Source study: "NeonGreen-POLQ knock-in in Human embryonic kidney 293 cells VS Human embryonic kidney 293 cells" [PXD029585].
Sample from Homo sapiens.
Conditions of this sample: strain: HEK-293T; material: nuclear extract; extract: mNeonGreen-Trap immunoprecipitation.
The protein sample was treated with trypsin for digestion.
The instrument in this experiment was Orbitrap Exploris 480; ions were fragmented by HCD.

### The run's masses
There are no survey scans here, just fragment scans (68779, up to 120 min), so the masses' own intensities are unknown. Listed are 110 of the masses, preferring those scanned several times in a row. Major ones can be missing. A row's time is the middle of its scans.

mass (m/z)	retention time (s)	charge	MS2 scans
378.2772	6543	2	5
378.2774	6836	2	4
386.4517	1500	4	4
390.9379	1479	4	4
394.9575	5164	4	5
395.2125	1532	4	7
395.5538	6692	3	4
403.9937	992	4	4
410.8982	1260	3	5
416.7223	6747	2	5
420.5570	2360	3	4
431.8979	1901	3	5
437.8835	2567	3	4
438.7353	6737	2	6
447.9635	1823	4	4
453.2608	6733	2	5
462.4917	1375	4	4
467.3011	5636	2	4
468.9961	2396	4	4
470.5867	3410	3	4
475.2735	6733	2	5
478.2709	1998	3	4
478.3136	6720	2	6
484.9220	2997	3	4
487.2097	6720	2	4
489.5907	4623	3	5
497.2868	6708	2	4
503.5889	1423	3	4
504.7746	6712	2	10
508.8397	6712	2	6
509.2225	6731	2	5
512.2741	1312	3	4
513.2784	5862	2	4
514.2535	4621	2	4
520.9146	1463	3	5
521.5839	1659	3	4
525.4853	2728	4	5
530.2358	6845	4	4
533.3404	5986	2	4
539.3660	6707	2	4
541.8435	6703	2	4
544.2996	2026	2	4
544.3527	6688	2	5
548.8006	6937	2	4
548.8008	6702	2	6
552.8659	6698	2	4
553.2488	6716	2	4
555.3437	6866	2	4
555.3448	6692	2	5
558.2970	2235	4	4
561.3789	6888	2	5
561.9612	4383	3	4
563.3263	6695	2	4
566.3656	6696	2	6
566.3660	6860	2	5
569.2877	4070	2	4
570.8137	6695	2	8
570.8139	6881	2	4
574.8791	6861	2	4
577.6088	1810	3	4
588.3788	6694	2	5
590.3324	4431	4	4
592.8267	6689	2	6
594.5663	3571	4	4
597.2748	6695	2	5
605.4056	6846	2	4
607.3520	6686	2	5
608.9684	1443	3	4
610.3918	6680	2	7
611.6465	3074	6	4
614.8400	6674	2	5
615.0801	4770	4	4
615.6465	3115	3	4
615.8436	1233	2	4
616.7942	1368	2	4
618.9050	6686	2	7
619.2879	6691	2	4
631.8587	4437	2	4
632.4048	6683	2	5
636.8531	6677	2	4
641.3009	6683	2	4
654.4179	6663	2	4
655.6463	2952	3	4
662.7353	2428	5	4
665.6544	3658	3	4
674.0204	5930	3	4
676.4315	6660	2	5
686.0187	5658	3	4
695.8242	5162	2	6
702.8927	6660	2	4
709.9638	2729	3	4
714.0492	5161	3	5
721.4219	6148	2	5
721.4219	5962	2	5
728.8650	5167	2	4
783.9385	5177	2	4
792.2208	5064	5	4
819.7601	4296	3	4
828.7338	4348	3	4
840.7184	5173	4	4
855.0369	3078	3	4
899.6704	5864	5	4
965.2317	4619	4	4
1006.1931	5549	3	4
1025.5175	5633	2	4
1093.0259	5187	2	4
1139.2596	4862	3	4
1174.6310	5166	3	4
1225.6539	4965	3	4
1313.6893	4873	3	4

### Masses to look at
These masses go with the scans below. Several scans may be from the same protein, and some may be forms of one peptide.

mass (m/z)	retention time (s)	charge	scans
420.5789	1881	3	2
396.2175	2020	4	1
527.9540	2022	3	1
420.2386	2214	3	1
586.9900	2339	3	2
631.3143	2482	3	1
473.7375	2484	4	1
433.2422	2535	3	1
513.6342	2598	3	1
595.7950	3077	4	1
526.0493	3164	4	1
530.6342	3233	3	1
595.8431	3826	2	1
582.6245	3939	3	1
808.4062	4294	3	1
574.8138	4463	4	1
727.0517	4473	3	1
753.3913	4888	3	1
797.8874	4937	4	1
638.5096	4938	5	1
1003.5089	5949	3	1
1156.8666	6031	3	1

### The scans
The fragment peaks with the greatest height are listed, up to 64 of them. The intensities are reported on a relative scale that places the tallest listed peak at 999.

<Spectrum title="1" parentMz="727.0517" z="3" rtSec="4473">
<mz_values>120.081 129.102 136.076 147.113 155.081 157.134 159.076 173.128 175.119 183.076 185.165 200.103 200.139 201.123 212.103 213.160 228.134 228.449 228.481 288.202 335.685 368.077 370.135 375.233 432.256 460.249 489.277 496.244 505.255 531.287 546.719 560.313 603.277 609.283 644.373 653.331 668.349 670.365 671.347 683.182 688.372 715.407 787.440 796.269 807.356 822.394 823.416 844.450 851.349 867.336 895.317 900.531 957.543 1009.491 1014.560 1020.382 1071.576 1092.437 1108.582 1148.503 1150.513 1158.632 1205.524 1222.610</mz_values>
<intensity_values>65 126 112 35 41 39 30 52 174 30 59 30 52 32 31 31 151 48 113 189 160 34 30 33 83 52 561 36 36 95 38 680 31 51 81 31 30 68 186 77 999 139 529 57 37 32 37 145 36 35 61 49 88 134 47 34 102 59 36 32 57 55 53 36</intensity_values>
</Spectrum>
Peaks accounted for:
| m/z | ion |
|---|---|
| 175.119 | y1 +R |
| 288.202 | y2 +L |
| 460.249 | y4 +GD |
| 531.287 | y5 +A |
| 644.373 | y6 +I |
| 715.407 | y7 +A |
| 844.450 | y8 +E |
| 957.543 | y9 +L |
| 1071.576 | y10 +N |
| 1009.491 | b10 |
| 505.255 | b10^2+ |
| 1222.610 | b12 +VN |
| 668.349 | b13^2+ +L |
| 496.244 | b10-18^2+ |
| 609.283 | internal PPLDAD |
Candidate: NGTKPPLDADVNLEAIAGDLR
Chance of being right: 0.99
Other contenders: none found

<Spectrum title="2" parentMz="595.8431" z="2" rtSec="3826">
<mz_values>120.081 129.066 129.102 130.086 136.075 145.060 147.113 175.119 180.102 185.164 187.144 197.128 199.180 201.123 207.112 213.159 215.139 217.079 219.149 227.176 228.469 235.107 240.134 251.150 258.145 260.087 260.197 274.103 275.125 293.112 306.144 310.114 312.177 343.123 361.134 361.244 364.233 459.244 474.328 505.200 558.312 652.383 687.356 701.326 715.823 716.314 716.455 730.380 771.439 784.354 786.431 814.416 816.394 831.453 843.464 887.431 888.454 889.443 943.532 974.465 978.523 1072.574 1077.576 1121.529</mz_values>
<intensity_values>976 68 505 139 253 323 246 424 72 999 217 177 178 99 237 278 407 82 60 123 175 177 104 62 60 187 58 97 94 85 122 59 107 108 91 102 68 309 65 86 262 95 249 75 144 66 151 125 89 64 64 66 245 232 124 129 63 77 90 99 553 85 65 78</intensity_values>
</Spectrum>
Peaks accounted for:
| m/z | ion |
|---|---|
| 147.113 | y1 +K |
| 260.197 | y2 +I |
| 361.244 | y3 +T |
| 474.328 | y4 +L |
| 831.453 | y7 +DNQ |
| 978.523 | y8 +F |
| 213.159 | b2 +LV |
| 129.102 | y1-18 |
| 130.086 | y1-17 |
| 185.164 | a2 |
| 505.200 | internal FDNQ |
| 120.081 | Imm-F |
Candidate: LVFDNQLTIK
Chance of being right: 0.99
Other contenders: none found
Probable co-eluting peptide: SGDTLLLLHHGDFSAEEVFHR (4+), giving b2 145.060, y1 175.119, b3 260.087, y2 312.177, b4 361.134, y3 459.244, y4 558.312, y5 687.356, y6 816.394, y7 887.431, y8 974.465, y9 1121.529

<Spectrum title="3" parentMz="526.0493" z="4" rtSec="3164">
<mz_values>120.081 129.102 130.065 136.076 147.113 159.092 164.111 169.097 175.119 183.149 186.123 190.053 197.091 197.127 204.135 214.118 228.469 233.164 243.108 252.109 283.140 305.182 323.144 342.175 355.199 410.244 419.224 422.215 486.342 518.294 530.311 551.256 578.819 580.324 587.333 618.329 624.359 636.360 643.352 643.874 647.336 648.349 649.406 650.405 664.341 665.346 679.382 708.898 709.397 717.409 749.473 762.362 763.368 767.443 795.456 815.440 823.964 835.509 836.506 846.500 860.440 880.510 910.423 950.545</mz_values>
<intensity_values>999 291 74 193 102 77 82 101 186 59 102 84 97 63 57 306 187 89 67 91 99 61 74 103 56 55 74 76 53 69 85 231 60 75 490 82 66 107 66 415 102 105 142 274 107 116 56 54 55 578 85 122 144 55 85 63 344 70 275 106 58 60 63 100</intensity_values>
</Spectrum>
Peaks accounted for:
| m/z | ion |
|---|---|
| 175.119 | y1 +R |
| 636.360 | y5 |
| 846.500 | y7 +PL |
| 530.311 | y9^2+ +GR |
| 587.333 | y10^2+ +N |
| 643.874 | y11^2+ +I |
| 717.409 | y12^2+ +F |
| 795.456 | y14^2+ +GV |
| 823.964 | y15^2+ +G |
| 880.510 | y16^2+ +L |
| 214.118 | b2 +VN |
| 342.175 | b3 +Q |
| 815.440 | b8 |
| 578.819 | y10-17^2+ |
| 708.898 | y12-17^2+ |
| 197.091 | b2-17 |
| 186.123 | a2 |
| 243.108 | internal NQ |
| 252.109 | internal NH |
| 120.081 | Imm-F |
| 709.397 | y12-17^2+ 13C |
Candidate: VNQLGGVFINGRPLPNHIR
Chance of being right: 0.99
Other contenders: none found

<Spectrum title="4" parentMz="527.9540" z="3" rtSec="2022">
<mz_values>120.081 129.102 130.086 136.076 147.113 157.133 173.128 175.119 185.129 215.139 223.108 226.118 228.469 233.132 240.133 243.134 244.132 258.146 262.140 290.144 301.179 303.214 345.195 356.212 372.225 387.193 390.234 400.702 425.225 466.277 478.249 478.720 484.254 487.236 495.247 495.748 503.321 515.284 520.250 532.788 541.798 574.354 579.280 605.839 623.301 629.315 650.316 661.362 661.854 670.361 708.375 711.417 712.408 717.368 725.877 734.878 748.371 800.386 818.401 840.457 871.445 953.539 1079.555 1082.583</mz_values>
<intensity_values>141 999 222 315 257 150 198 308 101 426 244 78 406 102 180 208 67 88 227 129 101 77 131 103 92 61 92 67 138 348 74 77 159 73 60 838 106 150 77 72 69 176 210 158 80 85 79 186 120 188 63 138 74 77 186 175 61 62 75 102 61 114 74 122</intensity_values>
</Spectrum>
Peaks accounted for:
| m/z | ion |
|---|---|
| 147.113 | y1 +K |
| 262.140 | y2 +D |
| 390.234 | y3 +K |
| 503.321 | y4 +L |
| 574.354 | y5 +A |
| 711.417 | y6 +H |
| 356.212 | y6^2+ |
| 840.457 | y7 +E |
| 953.539 | y8 +I |
| 1082.583 | y9 +E |
| 541.798 | y9^2+ |
| 605.839 | y10^2+ +K |
| 670.361 | y11^2+ +E |
| 734.878 | y12^2+ +E |
| 243.134 | b2 +IE |
| 629.315 | b5 +EKE |
| 871.445 | b7 +IE |
| 1079.555 | b9 +HA |
| 129.102 | y1-18 |
| 130.086 | y1-17 |
| 244.132 | y2-18 |
| 372.225 | y3-18 |
| 532.788 | y9-18^2+ |
| 661.362 | y11-18^2+ |
| 661.854 | y11-17^2+ |
| 725.877 | y12-18^2+ |
| 495.748 | b8-18^2+ |
| 215.139 | a2 |
| 157.133 | internal AL-28 |
| 185.129 | internal AL |
| 240.133 | internal EK-18 |
| 258.146 | internal EK |
Candidate: IEEKEIEHALKDK
Chance of being right: 0.99
Other contenders: none found

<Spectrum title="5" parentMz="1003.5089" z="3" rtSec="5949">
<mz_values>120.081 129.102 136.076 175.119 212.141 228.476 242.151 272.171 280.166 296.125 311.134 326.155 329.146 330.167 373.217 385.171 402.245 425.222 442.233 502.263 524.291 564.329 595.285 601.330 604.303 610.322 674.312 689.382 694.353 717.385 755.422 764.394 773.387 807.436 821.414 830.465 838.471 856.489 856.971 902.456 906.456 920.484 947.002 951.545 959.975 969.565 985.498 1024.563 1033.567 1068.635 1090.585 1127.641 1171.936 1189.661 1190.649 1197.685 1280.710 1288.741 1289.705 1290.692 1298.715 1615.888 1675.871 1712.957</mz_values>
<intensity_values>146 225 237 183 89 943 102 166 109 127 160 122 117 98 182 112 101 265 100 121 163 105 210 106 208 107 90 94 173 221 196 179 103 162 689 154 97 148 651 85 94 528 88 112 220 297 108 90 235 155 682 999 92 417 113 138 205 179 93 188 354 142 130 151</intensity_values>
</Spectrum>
Peaks accounted for:
| m/z | ion |
|---|---|
| 175.119 | y1 +R |
| 402.245 | y3 +NL |
| 604.303 | y5 +SD |
| 717.385 | y6 +L |
| 830.465 | y7 +I |
| 1127.641 | y10 +PSL |
| 564.329 | y10^2+ |
| 1290.692 | y11 +Y |
| 329.146 | b3 +EAQ |
| 442.233 | b4 +L |
| 311.134 | b3-18 |
| 674.312 | b6-18 |
| 773.387 | b7-18 |
| 330.167 | internal TLD |
| 385.171 | internal PDTA |
| 136.076 | Imm-Y |
Candidate: EAQLYSVDVTLDPDTAYPSLILSDNLR
Chance of being right: 0.90
Other contenders: none found
Probable co-eluting peptide: KEVVEAVTIVETPPMVVVGIVGYVETPR (3+), giving y2 272.171, y3 373.217, y4 502.263, y5 601.330, y6 764.394, y7 821.414, y8 920.484, b9 969.565, y9 1033.567, b10 1068.635, y10 1090.585, y11 1189.661, b12 1298.715, y15 1615.888

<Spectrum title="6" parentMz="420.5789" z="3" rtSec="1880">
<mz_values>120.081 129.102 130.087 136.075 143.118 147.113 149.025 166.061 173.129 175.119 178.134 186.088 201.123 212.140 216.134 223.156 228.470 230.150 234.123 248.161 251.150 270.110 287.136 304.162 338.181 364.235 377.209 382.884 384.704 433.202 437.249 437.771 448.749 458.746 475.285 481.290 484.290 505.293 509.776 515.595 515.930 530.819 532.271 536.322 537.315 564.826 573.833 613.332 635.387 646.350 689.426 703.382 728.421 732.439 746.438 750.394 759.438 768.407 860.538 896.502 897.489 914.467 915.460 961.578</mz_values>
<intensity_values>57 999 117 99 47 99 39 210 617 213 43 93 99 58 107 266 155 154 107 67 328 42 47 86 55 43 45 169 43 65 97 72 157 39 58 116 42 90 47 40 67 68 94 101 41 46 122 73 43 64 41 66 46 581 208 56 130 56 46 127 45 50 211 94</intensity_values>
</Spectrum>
Peaks accounted for:
| m/z | ion |
|---|---|
| 147.113 | y1 +K |
| 646.350 | y5 |
| 759.438 | y6 +I |
| 896.502 | y7 +H |
| 448.749 | y7^2+ |
| 505.293 | y8^2+ +I |
| 573.833 | y9^2+ +H |
| 382.884 | y9^3+ |
| 251.150 | b2 +IH |
| 364.235 | b3 +I |
| 129.102 | y1-18 |
| 130.087 | y1-17 |
| 564.826 | y9-18^2+ |
| 223.156 | a2 |
Candidate: IHIHIDRIDK
Chance of being right: 0.99
Other contenders: none found

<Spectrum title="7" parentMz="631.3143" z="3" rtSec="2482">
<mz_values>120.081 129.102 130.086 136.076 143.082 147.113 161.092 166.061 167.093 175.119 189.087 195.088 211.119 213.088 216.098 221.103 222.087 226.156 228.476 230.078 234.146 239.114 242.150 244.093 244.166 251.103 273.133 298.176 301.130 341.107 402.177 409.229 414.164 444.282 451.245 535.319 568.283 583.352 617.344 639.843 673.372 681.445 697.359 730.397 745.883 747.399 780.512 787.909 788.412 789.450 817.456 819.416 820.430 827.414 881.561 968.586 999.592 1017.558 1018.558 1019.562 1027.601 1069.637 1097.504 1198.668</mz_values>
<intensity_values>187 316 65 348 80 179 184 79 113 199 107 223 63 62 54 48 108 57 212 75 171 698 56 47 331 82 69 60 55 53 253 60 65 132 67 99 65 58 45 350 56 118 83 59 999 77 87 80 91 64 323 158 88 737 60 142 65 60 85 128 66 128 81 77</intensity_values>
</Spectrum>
Peaks accounted for:
| m/z | ion |
|---|---|
| 175.119 | y1 +R |
| 451.245 | y7^2+ |
| 639.843 | y10^2+ +IYT |
| 697.359 | y11^2+ +D |
| 745.883 | y12^2+ +P |
| 827.414 | y13^2+ +Y |
| 239.114 | b2 +TH |
| 402.177 | b3 +Y |
| 221.103 | b2-18 |
| 211.119 | a2 |
| 213.088 | internal PD |
| 273.133 | internal HY-28 |
| 301.130 | internal HY |
| 136.076 | Imm-Y |
Candidate: THYPDIYTREELAQR
Chance of being right: 0.90
Other contenders: none found
Probable co-eluting peptide: TSQDNFETSTVARPIPK (3+), giving y1 147.113, b2 189.087, y2 244.166, y6 681.445, y7 780.512, y8 881.561, y9 968.586, y10 1069.637

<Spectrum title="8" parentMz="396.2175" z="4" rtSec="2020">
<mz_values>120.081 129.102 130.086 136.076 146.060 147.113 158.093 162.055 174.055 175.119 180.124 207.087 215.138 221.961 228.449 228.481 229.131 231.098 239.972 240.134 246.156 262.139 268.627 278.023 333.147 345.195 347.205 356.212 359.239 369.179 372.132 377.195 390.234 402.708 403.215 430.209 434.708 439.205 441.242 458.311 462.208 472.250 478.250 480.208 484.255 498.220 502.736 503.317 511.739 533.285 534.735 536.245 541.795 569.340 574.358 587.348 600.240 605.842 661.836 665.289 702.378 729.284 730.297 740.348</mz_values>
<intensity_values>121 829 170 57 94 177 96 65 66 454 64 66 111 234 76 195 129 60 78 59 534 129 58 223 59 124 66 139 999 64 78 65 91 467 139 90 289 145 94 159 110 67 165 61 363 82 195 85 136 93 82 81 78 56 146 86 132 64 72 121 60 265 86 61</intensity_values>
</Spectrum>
The same neutral mass as scan 4, at another charge and at about the same time. Shared peaks include that scan's y1, y2, y3, y4, y5, y6^2+, y9^2+ and y10^2+.
Peaks accounted for:
| m/z | ion |
|---|---|
| 147.113 | y1 +K |
| 262.139 | y2 +D |
| 390.234 | y3 +K |
| 503.317 | y4 +L |
| 574.358 | y5 +A |
| 356.212 | y6^2+ +H |
| 541.795 | y9^2+ +EIE |
| 605.842 | y10^2+ +K |
| 129.102 | y1-18 |
| 130.086 | y1-17 |
| 347.205 | y6-18^2+ |
| 533.285 | y9-17^2+ |
| 215.138 | a2 |
Candidate: IEEKEIEHALKDK
Chance of being right: 0.90
Other contenders: none found

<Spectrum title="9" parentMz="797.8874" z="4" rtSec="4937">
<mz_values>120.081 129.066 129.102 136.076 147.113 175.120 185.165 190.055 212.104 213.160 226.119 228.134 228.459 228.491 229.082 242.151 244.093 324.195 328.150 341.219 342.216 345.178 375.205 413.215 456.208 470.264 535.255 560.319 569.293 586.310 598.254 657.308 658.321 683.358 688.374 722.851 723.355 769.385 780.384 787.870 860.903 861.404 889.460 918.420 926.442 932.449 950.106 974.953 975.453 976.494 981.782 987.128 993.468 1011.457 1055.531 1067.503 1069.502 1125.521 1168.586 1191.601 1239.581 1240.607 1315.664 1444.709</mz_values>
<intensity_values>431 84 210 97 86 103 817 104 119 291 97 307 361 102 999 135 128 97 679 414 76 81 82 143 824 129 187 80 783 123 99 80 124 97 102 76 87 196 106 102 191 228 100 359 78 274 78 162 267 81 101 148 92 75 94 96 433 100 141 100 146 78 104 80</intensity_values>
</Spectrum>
Peaks accounted for:
| m/z | ion |
|---|---|
| 147.113 | y1 +K |
| 413.215 | y3 +HE |
| 769.385 | y6 +LQD |
| 932.449 | y7 +Y |
| 1069.502 | y8 +H |
| 535.255 | y8^2+ |
| 1168.586 | y9 +V |
| 1315.664 | y10 +F |
| 658.321 | y10^2+ |
| 1444.709 | y11 +E |
| 722.851 | y11^2+ |
| 860.903 | y13^2+ +FE |
| 918.420 | y14^2+ +D |
| 974.953 | y15^2+ +L |
| 1067.503 | y17^2+ +GQ |
| 926.442 | y23^3+ |
| 950.106 | y24^3+ +A |
| 213.160 | b2 +IV |
| 341.219 | b3 +Q |
| 1055.531 | b10 |
| 1240.607 | b12 +GQ |
| 129.102 | y1-18 |
| 324.195 | b3-17 |
| 185.165 | a2 |
| 244.093 | internal AGD |
| 120.081 | Imm-F |
| 136.076 | Imm-Y |
| 723.355 | y11^2+ 13C |
| 861.404 | y13^2+ 13C |
| 975.453 | y15^2+ 13C |
Candidate: IVQAGDKDLDGQLDFEEFVHYLQDHEK
Chance of being right: 0.99
Other contenders: none found

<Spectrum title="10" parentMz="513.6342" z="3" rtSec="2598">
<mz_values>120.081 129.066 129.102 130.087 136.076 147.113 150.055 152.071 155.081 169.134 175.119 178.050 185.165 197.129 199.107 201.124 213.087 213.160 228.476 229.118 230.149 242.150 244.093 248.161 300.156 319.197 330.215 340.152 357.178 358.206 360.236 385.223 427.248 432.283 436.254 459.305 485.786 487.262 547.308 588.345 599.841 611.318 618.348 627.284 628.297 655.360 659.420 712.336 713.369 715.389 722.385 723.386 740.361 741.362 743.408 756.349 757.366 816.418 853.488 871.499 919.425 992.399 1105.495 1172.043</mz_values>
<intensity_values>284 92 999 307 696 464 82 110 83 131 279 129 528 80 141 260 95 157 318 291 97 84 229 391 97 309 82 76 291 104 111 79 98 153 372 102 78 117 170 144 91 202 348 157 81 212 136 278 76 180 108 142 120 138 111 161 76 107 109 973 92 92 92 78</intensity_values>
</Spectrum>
Peaks accounted for:
| m/z | ion |
|---|---|
| 147.113 | y1 +K |
| 659.420 | y5 |
| 330.215 | y5^2+ |
| 871.499 | y7 +PD |
| 436.254 | y7^2+ |
| 485.786 | y8^2+ +V |
| 599.841 | y10^2+ +DL |
| 213.160 | b2 +VL |
| 129.102 | y1-18 |
| 130.087 | y1-17 |
| 853.488 | y7-18 |
| 427.248 | y7-18^2+ |
| 655.360 | y11-17^2+ |
| 185.165 | a2 |
| 357.178 | internal LQD |
Candidate: VLQDLVPDDRKLK
Chance of being right: 0.99
Other contenders: none found

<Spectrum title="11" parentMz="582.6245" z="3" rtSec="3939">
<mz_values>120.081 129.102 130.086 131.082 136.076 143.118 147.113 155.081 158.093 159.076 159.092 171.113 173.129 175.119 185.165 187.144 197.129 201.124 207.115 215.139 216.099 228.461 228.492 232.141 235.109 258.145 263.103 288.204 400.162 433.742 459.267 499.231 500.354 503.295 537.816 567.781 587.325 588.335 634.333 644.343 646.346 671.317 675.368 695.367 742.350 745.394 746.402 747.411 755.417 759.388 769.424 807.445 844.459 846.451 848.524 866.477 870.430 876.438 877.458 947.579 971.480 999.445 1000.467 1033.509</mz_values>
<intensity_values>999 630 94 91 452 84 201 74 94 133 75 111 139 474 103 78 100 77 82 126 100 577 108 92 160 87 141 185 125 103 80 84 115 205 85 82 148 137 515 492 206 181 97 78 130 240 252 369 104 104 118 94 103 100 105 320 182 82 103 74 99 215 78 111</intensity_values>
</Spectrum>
Peaks accounted for:
| m/z | ion |
|---|---|
| 175.119 | y1 +R |
| 288.204 | y2 +L |
| 503.295 | y4 +QS |
| 634.333 | y5 +M |
| 747.411 | y6 +I |
| 671.317 | b6 |
| 742.350 | b7 +A |
| 999.445 | b9 +QE |
| 158.093 | y1-17 |
Candidate: NDGRIDAQEIMQSLR
Chance of being right: 0.99
Other contenders: none found

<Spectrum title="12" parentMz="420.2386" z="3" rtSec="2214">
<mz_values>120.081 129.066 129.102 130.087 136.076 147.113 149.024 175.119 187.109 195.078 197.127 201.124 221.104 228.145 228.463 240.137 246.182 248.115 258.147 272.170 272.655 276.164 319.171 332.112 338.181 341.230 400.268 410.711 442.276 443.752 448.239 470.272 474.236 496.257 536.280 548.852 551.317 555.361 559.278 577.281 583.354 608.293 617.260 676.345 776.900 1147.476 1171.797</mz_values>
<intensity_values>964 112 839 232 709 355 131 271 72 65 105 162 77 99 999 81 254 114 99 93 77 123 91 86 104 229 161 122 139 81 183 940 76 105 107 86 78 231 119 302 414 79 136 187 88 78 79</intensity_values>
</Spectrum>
Peaks accounted for:
| m/z | ion |
|---|---|
| 147.113 | y1 +K |
| 246.182 | y2 +V |
| 448.239 | y4 +SD |
| 577.281 | y5 +E |
| 676.345 | y6 +V |
| 228.145 | b2 +RA |
| 341.230 | b3 +I |
| 470.272 | b4 +E |
| 583.354 | b5 +I |
| 129.102 | y1-18 |
| 130.087 | y1-17 |
| 559.278 | y5-18 |
| 442.276 | a4 |
| 555.361 | a5 |
Candidate: RAIEIVESDVK
Chance of being right: 0.99
Other contenders: none found

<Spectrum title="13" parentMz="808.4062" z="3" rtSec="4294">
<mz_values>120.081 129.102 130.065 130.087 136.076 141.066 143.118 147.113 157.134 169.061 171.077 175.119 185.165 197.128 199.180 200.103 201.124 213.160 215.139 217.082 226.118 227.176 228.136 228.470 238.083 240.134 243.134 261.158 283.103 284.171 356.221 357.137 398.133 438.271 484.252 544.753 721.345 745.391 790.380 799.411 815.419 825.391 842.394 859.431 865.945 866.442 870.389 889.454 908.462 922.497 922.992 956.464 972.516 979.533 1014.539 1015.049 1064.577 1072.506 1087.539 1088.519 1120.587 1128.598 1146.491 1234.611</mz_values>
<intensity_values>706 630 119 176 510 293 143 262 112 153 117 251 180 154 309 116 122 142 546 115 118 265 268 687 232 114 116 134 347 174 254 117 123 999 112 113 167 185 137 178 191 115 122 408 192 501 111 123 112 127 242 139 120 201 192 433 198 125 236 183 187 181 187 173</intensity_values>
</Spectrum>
Peaks accounted for:
| m/z | ion |
|---|---|
| 147.113 | y1 +K |
| 745.391 | y7 |
| 859.431 | y8 +N |
| 972.516 | y9 +I |
| 1087.539 | y10 +D |
| 1234.611 | y11 +F |
| 243.134 | b2 +EI |
| 129.102 | y1-18 |
| 130.087 | y1-17 |
| 842.394 | y8-17 |
| 215.139 | a2 |
| 120.081 | Imm-F |
| 136.076 | Imm-Y |
Candidate: EIYEKIQEGVFDINNEANGIK
Chance of being right: 0.90
Other contenders: none found

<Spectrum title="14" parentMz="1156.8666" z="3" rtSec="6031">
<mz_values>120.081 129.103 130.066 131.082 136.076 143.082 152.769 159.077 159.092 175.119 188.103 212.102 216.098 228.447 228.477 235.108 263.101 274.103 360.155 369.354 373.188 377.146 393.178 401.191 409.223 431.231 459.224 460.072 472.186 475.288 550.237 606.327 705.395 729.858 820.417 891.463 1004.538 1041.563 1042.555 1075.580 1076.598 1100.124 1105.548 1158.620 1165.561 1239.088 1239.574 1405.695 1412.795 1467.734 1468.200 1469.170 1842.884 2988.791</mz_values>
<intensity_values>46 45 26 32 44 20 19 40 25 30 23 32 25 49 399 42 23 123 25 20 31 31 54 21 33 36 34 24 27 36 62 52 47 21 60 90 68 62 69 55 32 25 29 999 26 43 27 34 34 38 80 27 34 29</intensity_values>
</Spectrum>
Peaks accounted for:
| m/z | ion |
|---|---|
| 475.288 | y4 |
| 606.327 | y5 +M |
| 705.395 | y6 +V |
| 820.417 | y7 +D |
| 891.463 | y8 +A |
| 1004.538 | y9 +L |
| 1075.580 | y10 +A |
| 1405.695 | y13 +GSW |
| 159.077 | b2 +SA |
| 274.103 | b3 +D |
| 129.103 | y1-18 |
| 131.082 | a2 |
| 360.155 | internal PDF |
| 377.146 | internal DFN |
| 459.224 | internal PDFV |
| 120.081 | Imm-F |
| 136.076 | Imm-Y |
| 159.092 | Imm-W |
Candidate: SADFNPDFVFTEKEGTYDGSWALADVMSQLK
Chance of being right: 0.90
Other contenders: none found

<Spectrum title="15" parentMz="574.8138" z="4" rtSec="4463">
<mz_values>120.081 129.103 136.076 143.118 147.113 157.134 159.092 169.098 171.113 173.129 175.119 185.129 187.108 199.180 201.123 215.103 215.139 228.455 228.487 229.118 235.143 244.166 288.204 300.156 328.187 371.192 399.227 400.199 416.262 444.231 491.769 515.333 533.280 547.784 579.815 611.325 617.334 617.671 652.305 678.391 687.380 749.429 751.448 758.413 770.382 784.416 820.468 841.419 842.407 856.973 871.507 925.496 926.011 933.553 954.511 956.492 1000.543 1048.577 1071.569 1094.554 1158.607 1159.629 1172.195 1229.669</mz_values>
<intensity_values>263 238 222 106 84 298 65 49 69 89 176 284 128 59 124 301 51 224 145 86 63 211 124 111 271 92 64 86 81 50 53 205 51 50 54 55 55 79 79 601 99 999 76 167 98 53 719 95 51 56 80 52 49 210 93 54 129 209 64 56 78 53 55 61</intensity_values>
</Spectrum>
Peaks accounted for:
| m/z | ion |
|---|---|
| 147.113 | y1 +K |
| 244.166 | y2 +P |
| 687.380 | y5 +KEW |
| 758.413 | y6 +A |
| 871.507 | y7 +L |
| 1000.543 | y8 +E |
| 1071.569 | y9 +A |
| 1158.607 | y10 +S |
| 579.815 | y10^2+ |
| 1229.669 | y11 +A |
| 856.973 | y15^2+ |
| 925.496 | y16^2+ +H |
| 617.334 | y16^3+ |
| 185.129 | b2 +IA |
| 954.511 | b8 |
| 129.103 | y1-18 |
| 491.769 | y8-18^2+ |
| 157.134 | a2 |
| 371.192 | internal LQE |
| 400.199 | internal VYH |
| 136.076 | Imm-Y |
| 159.092 | Imm-W |
| 617.671 | y16^3+ 13C |
Candidate: IAVYHLQELASAELAKEWPK
Chance of being right: 0.99
Other contenders: none found

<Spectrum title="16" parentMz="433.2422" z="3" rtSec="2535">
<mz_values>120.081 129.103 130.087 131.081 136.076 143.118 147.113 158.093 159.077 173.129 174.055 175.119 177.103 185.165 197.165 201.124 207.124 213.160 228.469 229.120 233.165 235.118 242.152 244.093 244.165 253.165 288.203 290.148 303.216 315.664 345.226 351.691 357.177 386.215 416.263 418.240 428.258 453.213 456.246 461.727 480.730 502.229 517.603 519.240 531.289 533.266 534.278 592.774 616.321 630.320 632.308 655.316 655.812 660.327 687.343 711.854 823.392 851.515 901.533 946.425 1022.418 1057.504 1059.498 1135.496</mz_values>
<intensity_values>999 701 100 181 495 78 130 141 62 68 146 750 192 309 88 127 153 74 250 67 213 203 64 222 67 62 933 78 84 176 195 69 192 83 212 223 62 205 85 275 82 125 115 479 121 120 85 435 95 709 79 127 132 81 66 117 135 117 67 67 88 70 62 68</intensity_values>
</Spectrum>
Relative to scan 10, the neutral mass is about 241.18 Da lighter. Recurring here: that scan's b2 and y1. Shifted by that mass, divided by the ion's charge: that scan's y5 to 418.240 (y3 here), y7 to 630.320 (y5 here), y7^2+ to 315.664 (y5^2+ here).
Peaks accounted for:
| m/z | ion |
|---|---|
| 147.113 | y1 +K |
| 303.216 | y2 +R |
| 418.240 | y3 +D |
| 533.266 | y4 +D |
| 630.320 | y5 +P |
| 315.664 | y5^2+ |
| 213.160 | b2 +VL |
| 456.246 | b4 +QD |
| 129.103 | y1-18 |
| 130.087 | y1-17 |
| 534.278 | y9-18^2+ |
| 185.165 | a2 |
Candidate: VLQDLVPDDRK
Chance of being right: 0.99
Other contenders: none found

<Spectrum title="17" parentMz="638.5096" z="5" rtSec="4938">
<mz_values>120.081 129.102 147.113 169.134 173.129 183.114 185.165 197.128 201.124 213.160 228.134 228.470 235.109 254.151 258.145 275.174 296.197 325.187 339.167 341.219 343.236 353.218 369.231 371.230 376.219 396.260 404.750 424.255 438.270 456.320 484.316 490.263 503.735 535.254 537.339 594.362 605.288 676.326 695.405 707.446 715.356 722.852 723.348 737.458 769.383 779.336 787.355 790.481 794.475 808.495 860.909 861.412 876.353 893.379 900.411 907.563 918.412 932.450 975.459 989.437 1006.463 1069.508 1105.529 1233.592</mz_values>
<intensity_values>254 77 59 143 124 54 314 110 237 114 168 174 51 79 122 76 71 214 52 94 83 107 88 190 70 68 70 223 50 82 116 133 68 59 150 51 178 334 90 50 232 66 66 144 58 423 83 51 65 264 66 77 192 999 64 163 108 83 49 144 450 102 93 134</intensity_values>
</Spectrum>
Same neutral mass as scan 9, in a different charge state and at about the same time. Recurring here: scan 9's y1, y6, y7, y8, y8^2+, y11^2+, y13^2+ and y14^2+.
Peaks accounted for:
| m/z | ion |
|---|---|
| 147.113 | y1 +K |
| 769.383 | y6 |
| 932.450 | y7 +Y |
| 1069.508 | y8 +H |
| 535.254 | y8^2+ |
| 722.852 | y11^2+ +EFV |
| 860.909 | y13^2+ +FE |
| 918.412 | y14^2+ +D |
| 213.160 | b2 +IV |
| 341.219 | b3 +Q |
| 129.102 | y1-18 |
| 258.145 | y2-18 |
| 185.165 | a2 |
| 120.081 | Imm-F |
| 723.348 | y11^2+ 13C |
| 861.412 | y13^2+ 13C |
Candidate: IVQAGDKDLDGQLDFEEFVHYLQDHEK
Chance of being right: 0.90
Other contenders: none found
Probable co-eluting peptide: ISLGLPVGAVINCADNTGAK (3+), giving b2 201.124, y3 275.174, b4 371.230, y4 376.219, b5 484.316, y5 490.263, y6 605.288, y7 676.326, b8 737.458, y8 779.336, b9 808.495, y9 893.379, b10 907.563, y10 1006.463, y11 1105.529, y13 1233.592

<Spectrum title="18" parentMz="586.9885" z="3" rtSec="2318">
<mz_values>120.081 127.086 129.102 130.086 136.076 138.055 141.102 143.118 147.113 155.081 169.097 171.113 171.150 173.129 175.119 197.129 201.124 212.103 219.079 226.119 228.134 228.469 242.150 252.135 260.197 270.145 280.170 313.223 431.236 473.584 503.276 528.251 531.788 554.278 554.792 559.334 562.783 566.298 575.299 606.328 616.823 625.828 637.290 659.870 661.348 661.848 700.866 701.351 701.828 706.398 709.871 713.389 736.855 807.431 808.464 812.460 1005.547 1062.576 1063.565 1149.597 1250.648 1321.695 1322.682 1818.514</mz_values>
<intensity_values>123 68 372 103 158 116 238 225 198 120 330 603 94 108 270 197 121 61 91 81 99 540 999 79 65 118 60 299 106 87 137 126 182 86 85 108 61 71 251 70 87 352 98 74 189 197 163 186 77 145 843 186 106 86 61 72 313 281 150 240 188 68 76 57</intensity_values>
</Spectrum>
Peaks accounted for:
| m/z | ion |
|---|---|
| 175.119 | y1 +R |
| 431.236 | y3 +QQ |
| 559.334 | y4 +K |
| 280.170 | y4^2+ |
| 706.398 | y5 +F |
| 1005.547 | y8 +PTT |
| 503.276 | y8^2+ |
| 1062.576 | y9 +G |
| 531.788 | y9^2+ |
| 1149.597 | y10 +S |
| 575.299 | y10^2+ |
| 1250.648 | y11 +T |
| 625.828 | y11^2+ |
| 1321.695 | y12 +A |
| 661.348 | y12^2+ |
| 709.871 | y13^2+ +P |
| 171.113 | b2 +LG |
| 242.150 | b3 +A |
| 566.298 | y10-18^2+ |
| 616.823 | y11-18^2+ |
| 700.866 | y13-18^2+ |
| 701.351 | y13-17^2+ |
| 143.118 | a2 |
| 127.086 | internal GP-28 |
| 141.102 | internal PA-28 |
| 155.081 | internal GP |
| 169.097 | internal PA |
| 197.129 | internal VP |
| 228.134 | internal GAV |
| 252.135 | internal PAT-18 |
| 270.145 | internal PAT |
| 120.081 | Imm-F |
| 661.848 | y12^2+ 13C |
Candidate: LGAVPATSGPTTFKQQR
Chance of being right: 0.99
Other contenders: none found

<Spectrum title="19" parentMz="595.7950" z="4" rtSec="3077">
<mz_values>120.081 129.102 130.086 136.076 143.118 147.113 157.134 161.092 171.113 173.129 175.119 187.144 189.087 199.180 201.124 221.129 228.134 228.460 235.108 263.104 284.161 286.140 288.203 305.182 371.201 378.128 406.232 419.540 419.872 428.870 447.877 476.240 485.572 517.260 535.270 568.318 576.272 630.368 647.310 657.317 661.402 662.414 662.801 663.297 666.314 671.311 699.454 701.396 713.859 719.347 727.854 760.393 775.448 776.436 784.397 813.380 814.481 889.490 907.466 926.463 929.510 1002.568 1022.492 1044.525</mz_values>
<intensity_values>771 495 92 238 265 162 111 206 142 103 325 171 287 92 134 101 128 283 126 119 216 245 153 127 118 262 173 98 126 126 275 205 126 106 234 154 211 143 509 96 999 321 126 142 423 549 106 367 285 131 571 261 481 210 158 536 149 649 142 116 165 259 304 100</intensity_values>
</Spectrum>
Peaks accounted for:
| m/z | ion |
|---|---|
| 147.113 | y1 +K |
| 305.182 | y3 +SA |
| 406.232 | y4 +T |
| 535.270 | y5 +E |
| 666.314 | y6 +M |
| 813.380 | y7 +F |
| 926.463 | y8 +I |
| 428.870 | b11^3+ |
| 671.311 | b12^2+ +G |
| 447.877 | b12^3+ |
| 727.854 | b13^2+ +L |
| 485.572 | b13^3+ |
| 784.397 | b14^2+ +I |
| 129.102 | y1-18 |
| 130.086 | y1-17 |
| 201.124 | y2-17 |
| 517.260 | y5-18 |
| 662.801 | b12-17^2+ |
| 719.347 | b13-17^2+ |
| 120.081 | Imm-F |
| 663.297 | b12-17^2+ 13C |
Candidate: KEEGEAFAREHGLIFMETSAK
Chance of being right: 0.90
Other contenders: none found
Probable co-eluting peptide: TSLNNPYIIR (2+), giving y1 175.119, b2 189.087, y2 288.203, y5 661.402, y6 775.448, y7 889.490, y8 1002.568

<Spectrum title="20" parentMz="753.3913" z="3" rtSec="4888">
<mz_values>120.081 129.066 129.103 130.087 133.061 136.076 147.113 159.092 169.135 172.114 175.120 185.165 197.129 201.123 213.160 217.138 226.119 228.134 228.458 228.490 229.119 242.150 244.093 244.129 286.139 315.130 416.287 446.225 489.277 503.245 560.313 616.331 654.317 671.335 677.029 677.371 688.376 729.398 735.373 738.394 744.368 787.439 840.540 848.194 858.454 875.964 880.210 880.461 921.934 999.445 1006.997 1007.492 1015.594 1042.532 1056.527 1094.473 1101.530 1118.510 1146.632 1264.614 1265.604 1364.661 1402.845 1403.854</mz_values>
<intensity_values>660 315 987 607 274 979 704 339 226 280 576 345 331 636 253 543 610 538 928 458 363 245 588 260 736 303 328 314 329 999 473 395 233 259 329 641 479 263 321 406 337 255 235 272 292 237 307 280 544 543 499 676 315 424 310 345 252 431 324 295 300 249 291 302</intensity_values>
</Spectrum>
Relative to scan 11, this peptide measures about 512.30 Da heavier. The peaks in common include scan 11's b9. Shifted by that mass: that scan's y4 to 1015.594 (y9 here), y5 to 1146.632 (y10 here).
Peaks accounted for:
| m/z | ion |
|---|---|
| 147.113 | y1 +K |
| 416.287 | y4 +LGV |
| 1015.594 | y9 |
| 1146.632 | y10 +M |
| 999.445 | b9 |
| 921.934 | b16^2+ |
| 1006.997 | b18^2+ +LG |
| 1056.527 | b19^2+ +V |
| 129.103 | y1-18 |
| 130.087 | y1-17 |
| 1007.492 | b18^2+ 13C |
Candidate: NDGRIDAQEIMQSLRDLGVK
Chance of being right: 0.90
Other contenders: none found

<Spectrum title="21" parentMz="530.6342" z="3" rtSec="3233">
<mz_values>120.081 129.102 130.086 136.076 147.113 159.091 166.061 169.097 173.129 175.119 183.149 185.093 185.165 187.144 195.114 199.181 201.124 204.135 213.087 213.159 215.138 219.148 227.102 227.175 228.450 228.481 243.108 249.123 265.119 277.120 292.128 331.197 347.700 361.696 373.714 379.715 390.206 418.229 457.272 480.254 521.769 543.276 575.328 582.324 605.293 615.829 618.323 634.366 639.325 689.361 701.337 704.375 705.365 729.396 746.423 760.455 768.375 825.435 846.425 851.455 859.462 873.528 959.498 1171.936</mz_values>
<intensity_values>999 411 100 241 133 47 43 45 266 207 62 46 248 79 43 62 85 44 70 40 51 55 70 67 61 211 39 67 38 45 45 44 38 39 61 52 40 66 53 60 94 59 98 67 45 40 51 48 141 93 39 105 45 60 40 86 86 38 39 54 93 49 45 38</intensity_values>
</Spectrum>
Against scan 2, the neutral mass is about 399.21 Da heavier. Recurring here: that scan's b2 and y1. Shifted by that mass: that scan's y3 to 760.455 (y7 here), y4 to 873.528 (y8 here).
Peaks accounted for:
| m/z | ion |
|---|---|
| 147.113 | y1 +K |
| 331.197 | y3 +PS |
| 418.229 | y4 +S |
| 760.455 | y7 +TIK |
| 873.528 | y8 +L |
| 615.829 | y11^2+ +DNQ |
| 213.159 | b2 +LV |
| 129.102 | y1-18 |
| 130.086 | y1-17 |
| 185.165 | a2 |
| 120.081 | Imm-F |
Candidate: LVFDNQLTIKSPSK
Chance of being right: 0.99
Other contenders: none found

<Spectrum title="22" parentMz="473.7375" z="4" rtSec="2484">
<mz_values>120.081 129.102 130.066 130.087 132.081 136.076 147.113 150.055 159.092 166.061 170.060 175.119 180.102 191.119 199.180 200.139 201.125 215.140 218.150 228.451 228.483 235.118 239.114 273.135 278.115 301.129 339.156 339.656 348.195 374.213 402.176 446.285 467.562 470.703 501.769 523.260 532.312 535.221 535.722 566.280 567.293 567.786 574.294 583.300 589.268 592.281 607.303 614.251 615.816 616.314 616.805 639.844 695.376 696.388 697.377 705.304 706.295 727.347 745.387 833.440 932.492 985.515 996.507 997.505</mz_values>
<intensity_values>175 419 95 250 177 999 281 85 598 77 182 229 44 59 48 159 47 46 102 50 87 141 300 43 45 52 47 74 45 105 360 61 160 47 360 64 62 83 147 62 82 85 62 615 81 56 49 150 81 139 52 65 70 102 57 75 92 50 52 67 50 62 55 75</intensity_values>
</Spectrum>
The same neutral mass as scan 7, in a different charge state and at about the same time. Shared peaks include that scan's b2, b3, y1 and y10^2+.
Peaks accounted for:
| m/z | ion |
|---|---|
| 175.119 | y1 +R |
| 374.213 | y3 +AQ |
| 745.387 | y6 +EEL |
| 501.769 | y8^2+ +TR |
| 583.300 | y9^2+ +Y |
| 639.844 | y10^2+ +I |
| 239.114 | b2 +TH |
| 402.176 | b3 +Y |
| 614.251 | b5 +PD |
| 727.347 | b6 +I |
| 985.515 | y8-17 |
| 574.294 | y9-18^2+ |
| 136.076 | Imm-Y |
Candidate: THYPDIYTREELAQR
Chance of being right: 0.99
Other contenders: none found

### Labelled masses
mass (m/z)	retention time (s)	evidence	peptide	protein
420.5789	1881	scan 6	IHIHIDRIDK	AGPAT5
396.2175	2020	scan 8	IEEKEIEHALKDK	CDC6
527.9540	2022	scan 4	IEEKEIEHALKDK	CDC6
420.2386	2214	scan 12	RAIEIVESDVK	CDC6
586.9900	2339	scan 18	LGAVPATSGPTTFKQQR	ZNF512
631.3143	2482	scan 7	THYPDIYTREELAQR	PAX3 (or a close relative)
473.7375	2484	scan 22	THYPDIYTREELAQR	PAX3 (or a close relative)
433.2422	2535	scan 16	VLQDLVPDDRK	ZNF512
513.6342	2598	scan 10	VLQDLVPDDRKLK	ZNF512
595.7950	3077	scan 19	KEEGEAFAREHGLIFMETSAK	RAB2A
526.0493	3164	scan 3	VNQLGGVFINGRPLPNHIR	PAX3 (or a close relative)
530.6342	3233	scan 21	LVFDNQLTIKSPSK	CDC6
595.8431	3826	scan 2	LVFDNQLTIK	CDC6
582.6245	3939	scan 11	NDGRIDAQEIMQSLR	SLC25A25
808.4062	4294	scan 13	EIYEKIQEGVFDINNEANGIK	RAB2A
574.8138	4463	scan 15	IAVYHLQELASAELAKEWPK	ZNF512
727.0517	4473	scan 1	NGTKPPLDADVNLEAIAGDLR	NVL
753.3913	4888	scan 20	NDGRIDAQEIMQSLRDLGVK	SLC25A25
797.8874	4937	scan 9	IVQAGDKDLDGQLDFEEFVHYLQDHEK	SLC25A25
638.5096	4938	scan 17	IVQAGDKDLDGQLDFEEFVHYLQDHEK	SLC25A25
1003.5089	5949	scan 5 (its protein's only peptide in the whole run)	EAQLYSVDVTLDPDTAYPSLILSDNLR	TRIM27 (rests on one peptide)
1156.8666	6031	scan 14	SADFNPDFVFTEKEGTYDGSWALADVMSQLK	DDX27

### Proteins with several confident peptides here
- Scans 2, 4, 8, 12 and 21: 4 peptides of Cell division control protein 6 homolog (CDC6, Q99741). These scans cover residues 96-109, 396-406 and 536-548 of its 560 residues.
- Scans 3, 7 and 22: 2 peptides of Paired box protein Pax-3 (PAX3, P23760). These scans cover residues 38-56 and 241-255 of its 479 residues. Each could also come from a close relative.
- Scans 9, 11, 17 and 20: 3 peptides of Mitochondrial adenyl nucleotide antiporter SLC25A25 (SLC25A25, Q6KCM7). These scans cover residues 55-81 and 94-113 of its 469 residues.
- Scans 10, 15, 16 and 18: 4 peptides of Zinc finger protein 512 (ZNF512, Q96ME7). These scans cover residues 5-21, 345-364 and 367-379 of its 567 residues.
- Scans 13 and 19: 2 peptides of Ras-related protein Rab-2A (RAB2A, P61019). These scans cover residues 131-151 and 166-186 of its 212 residues.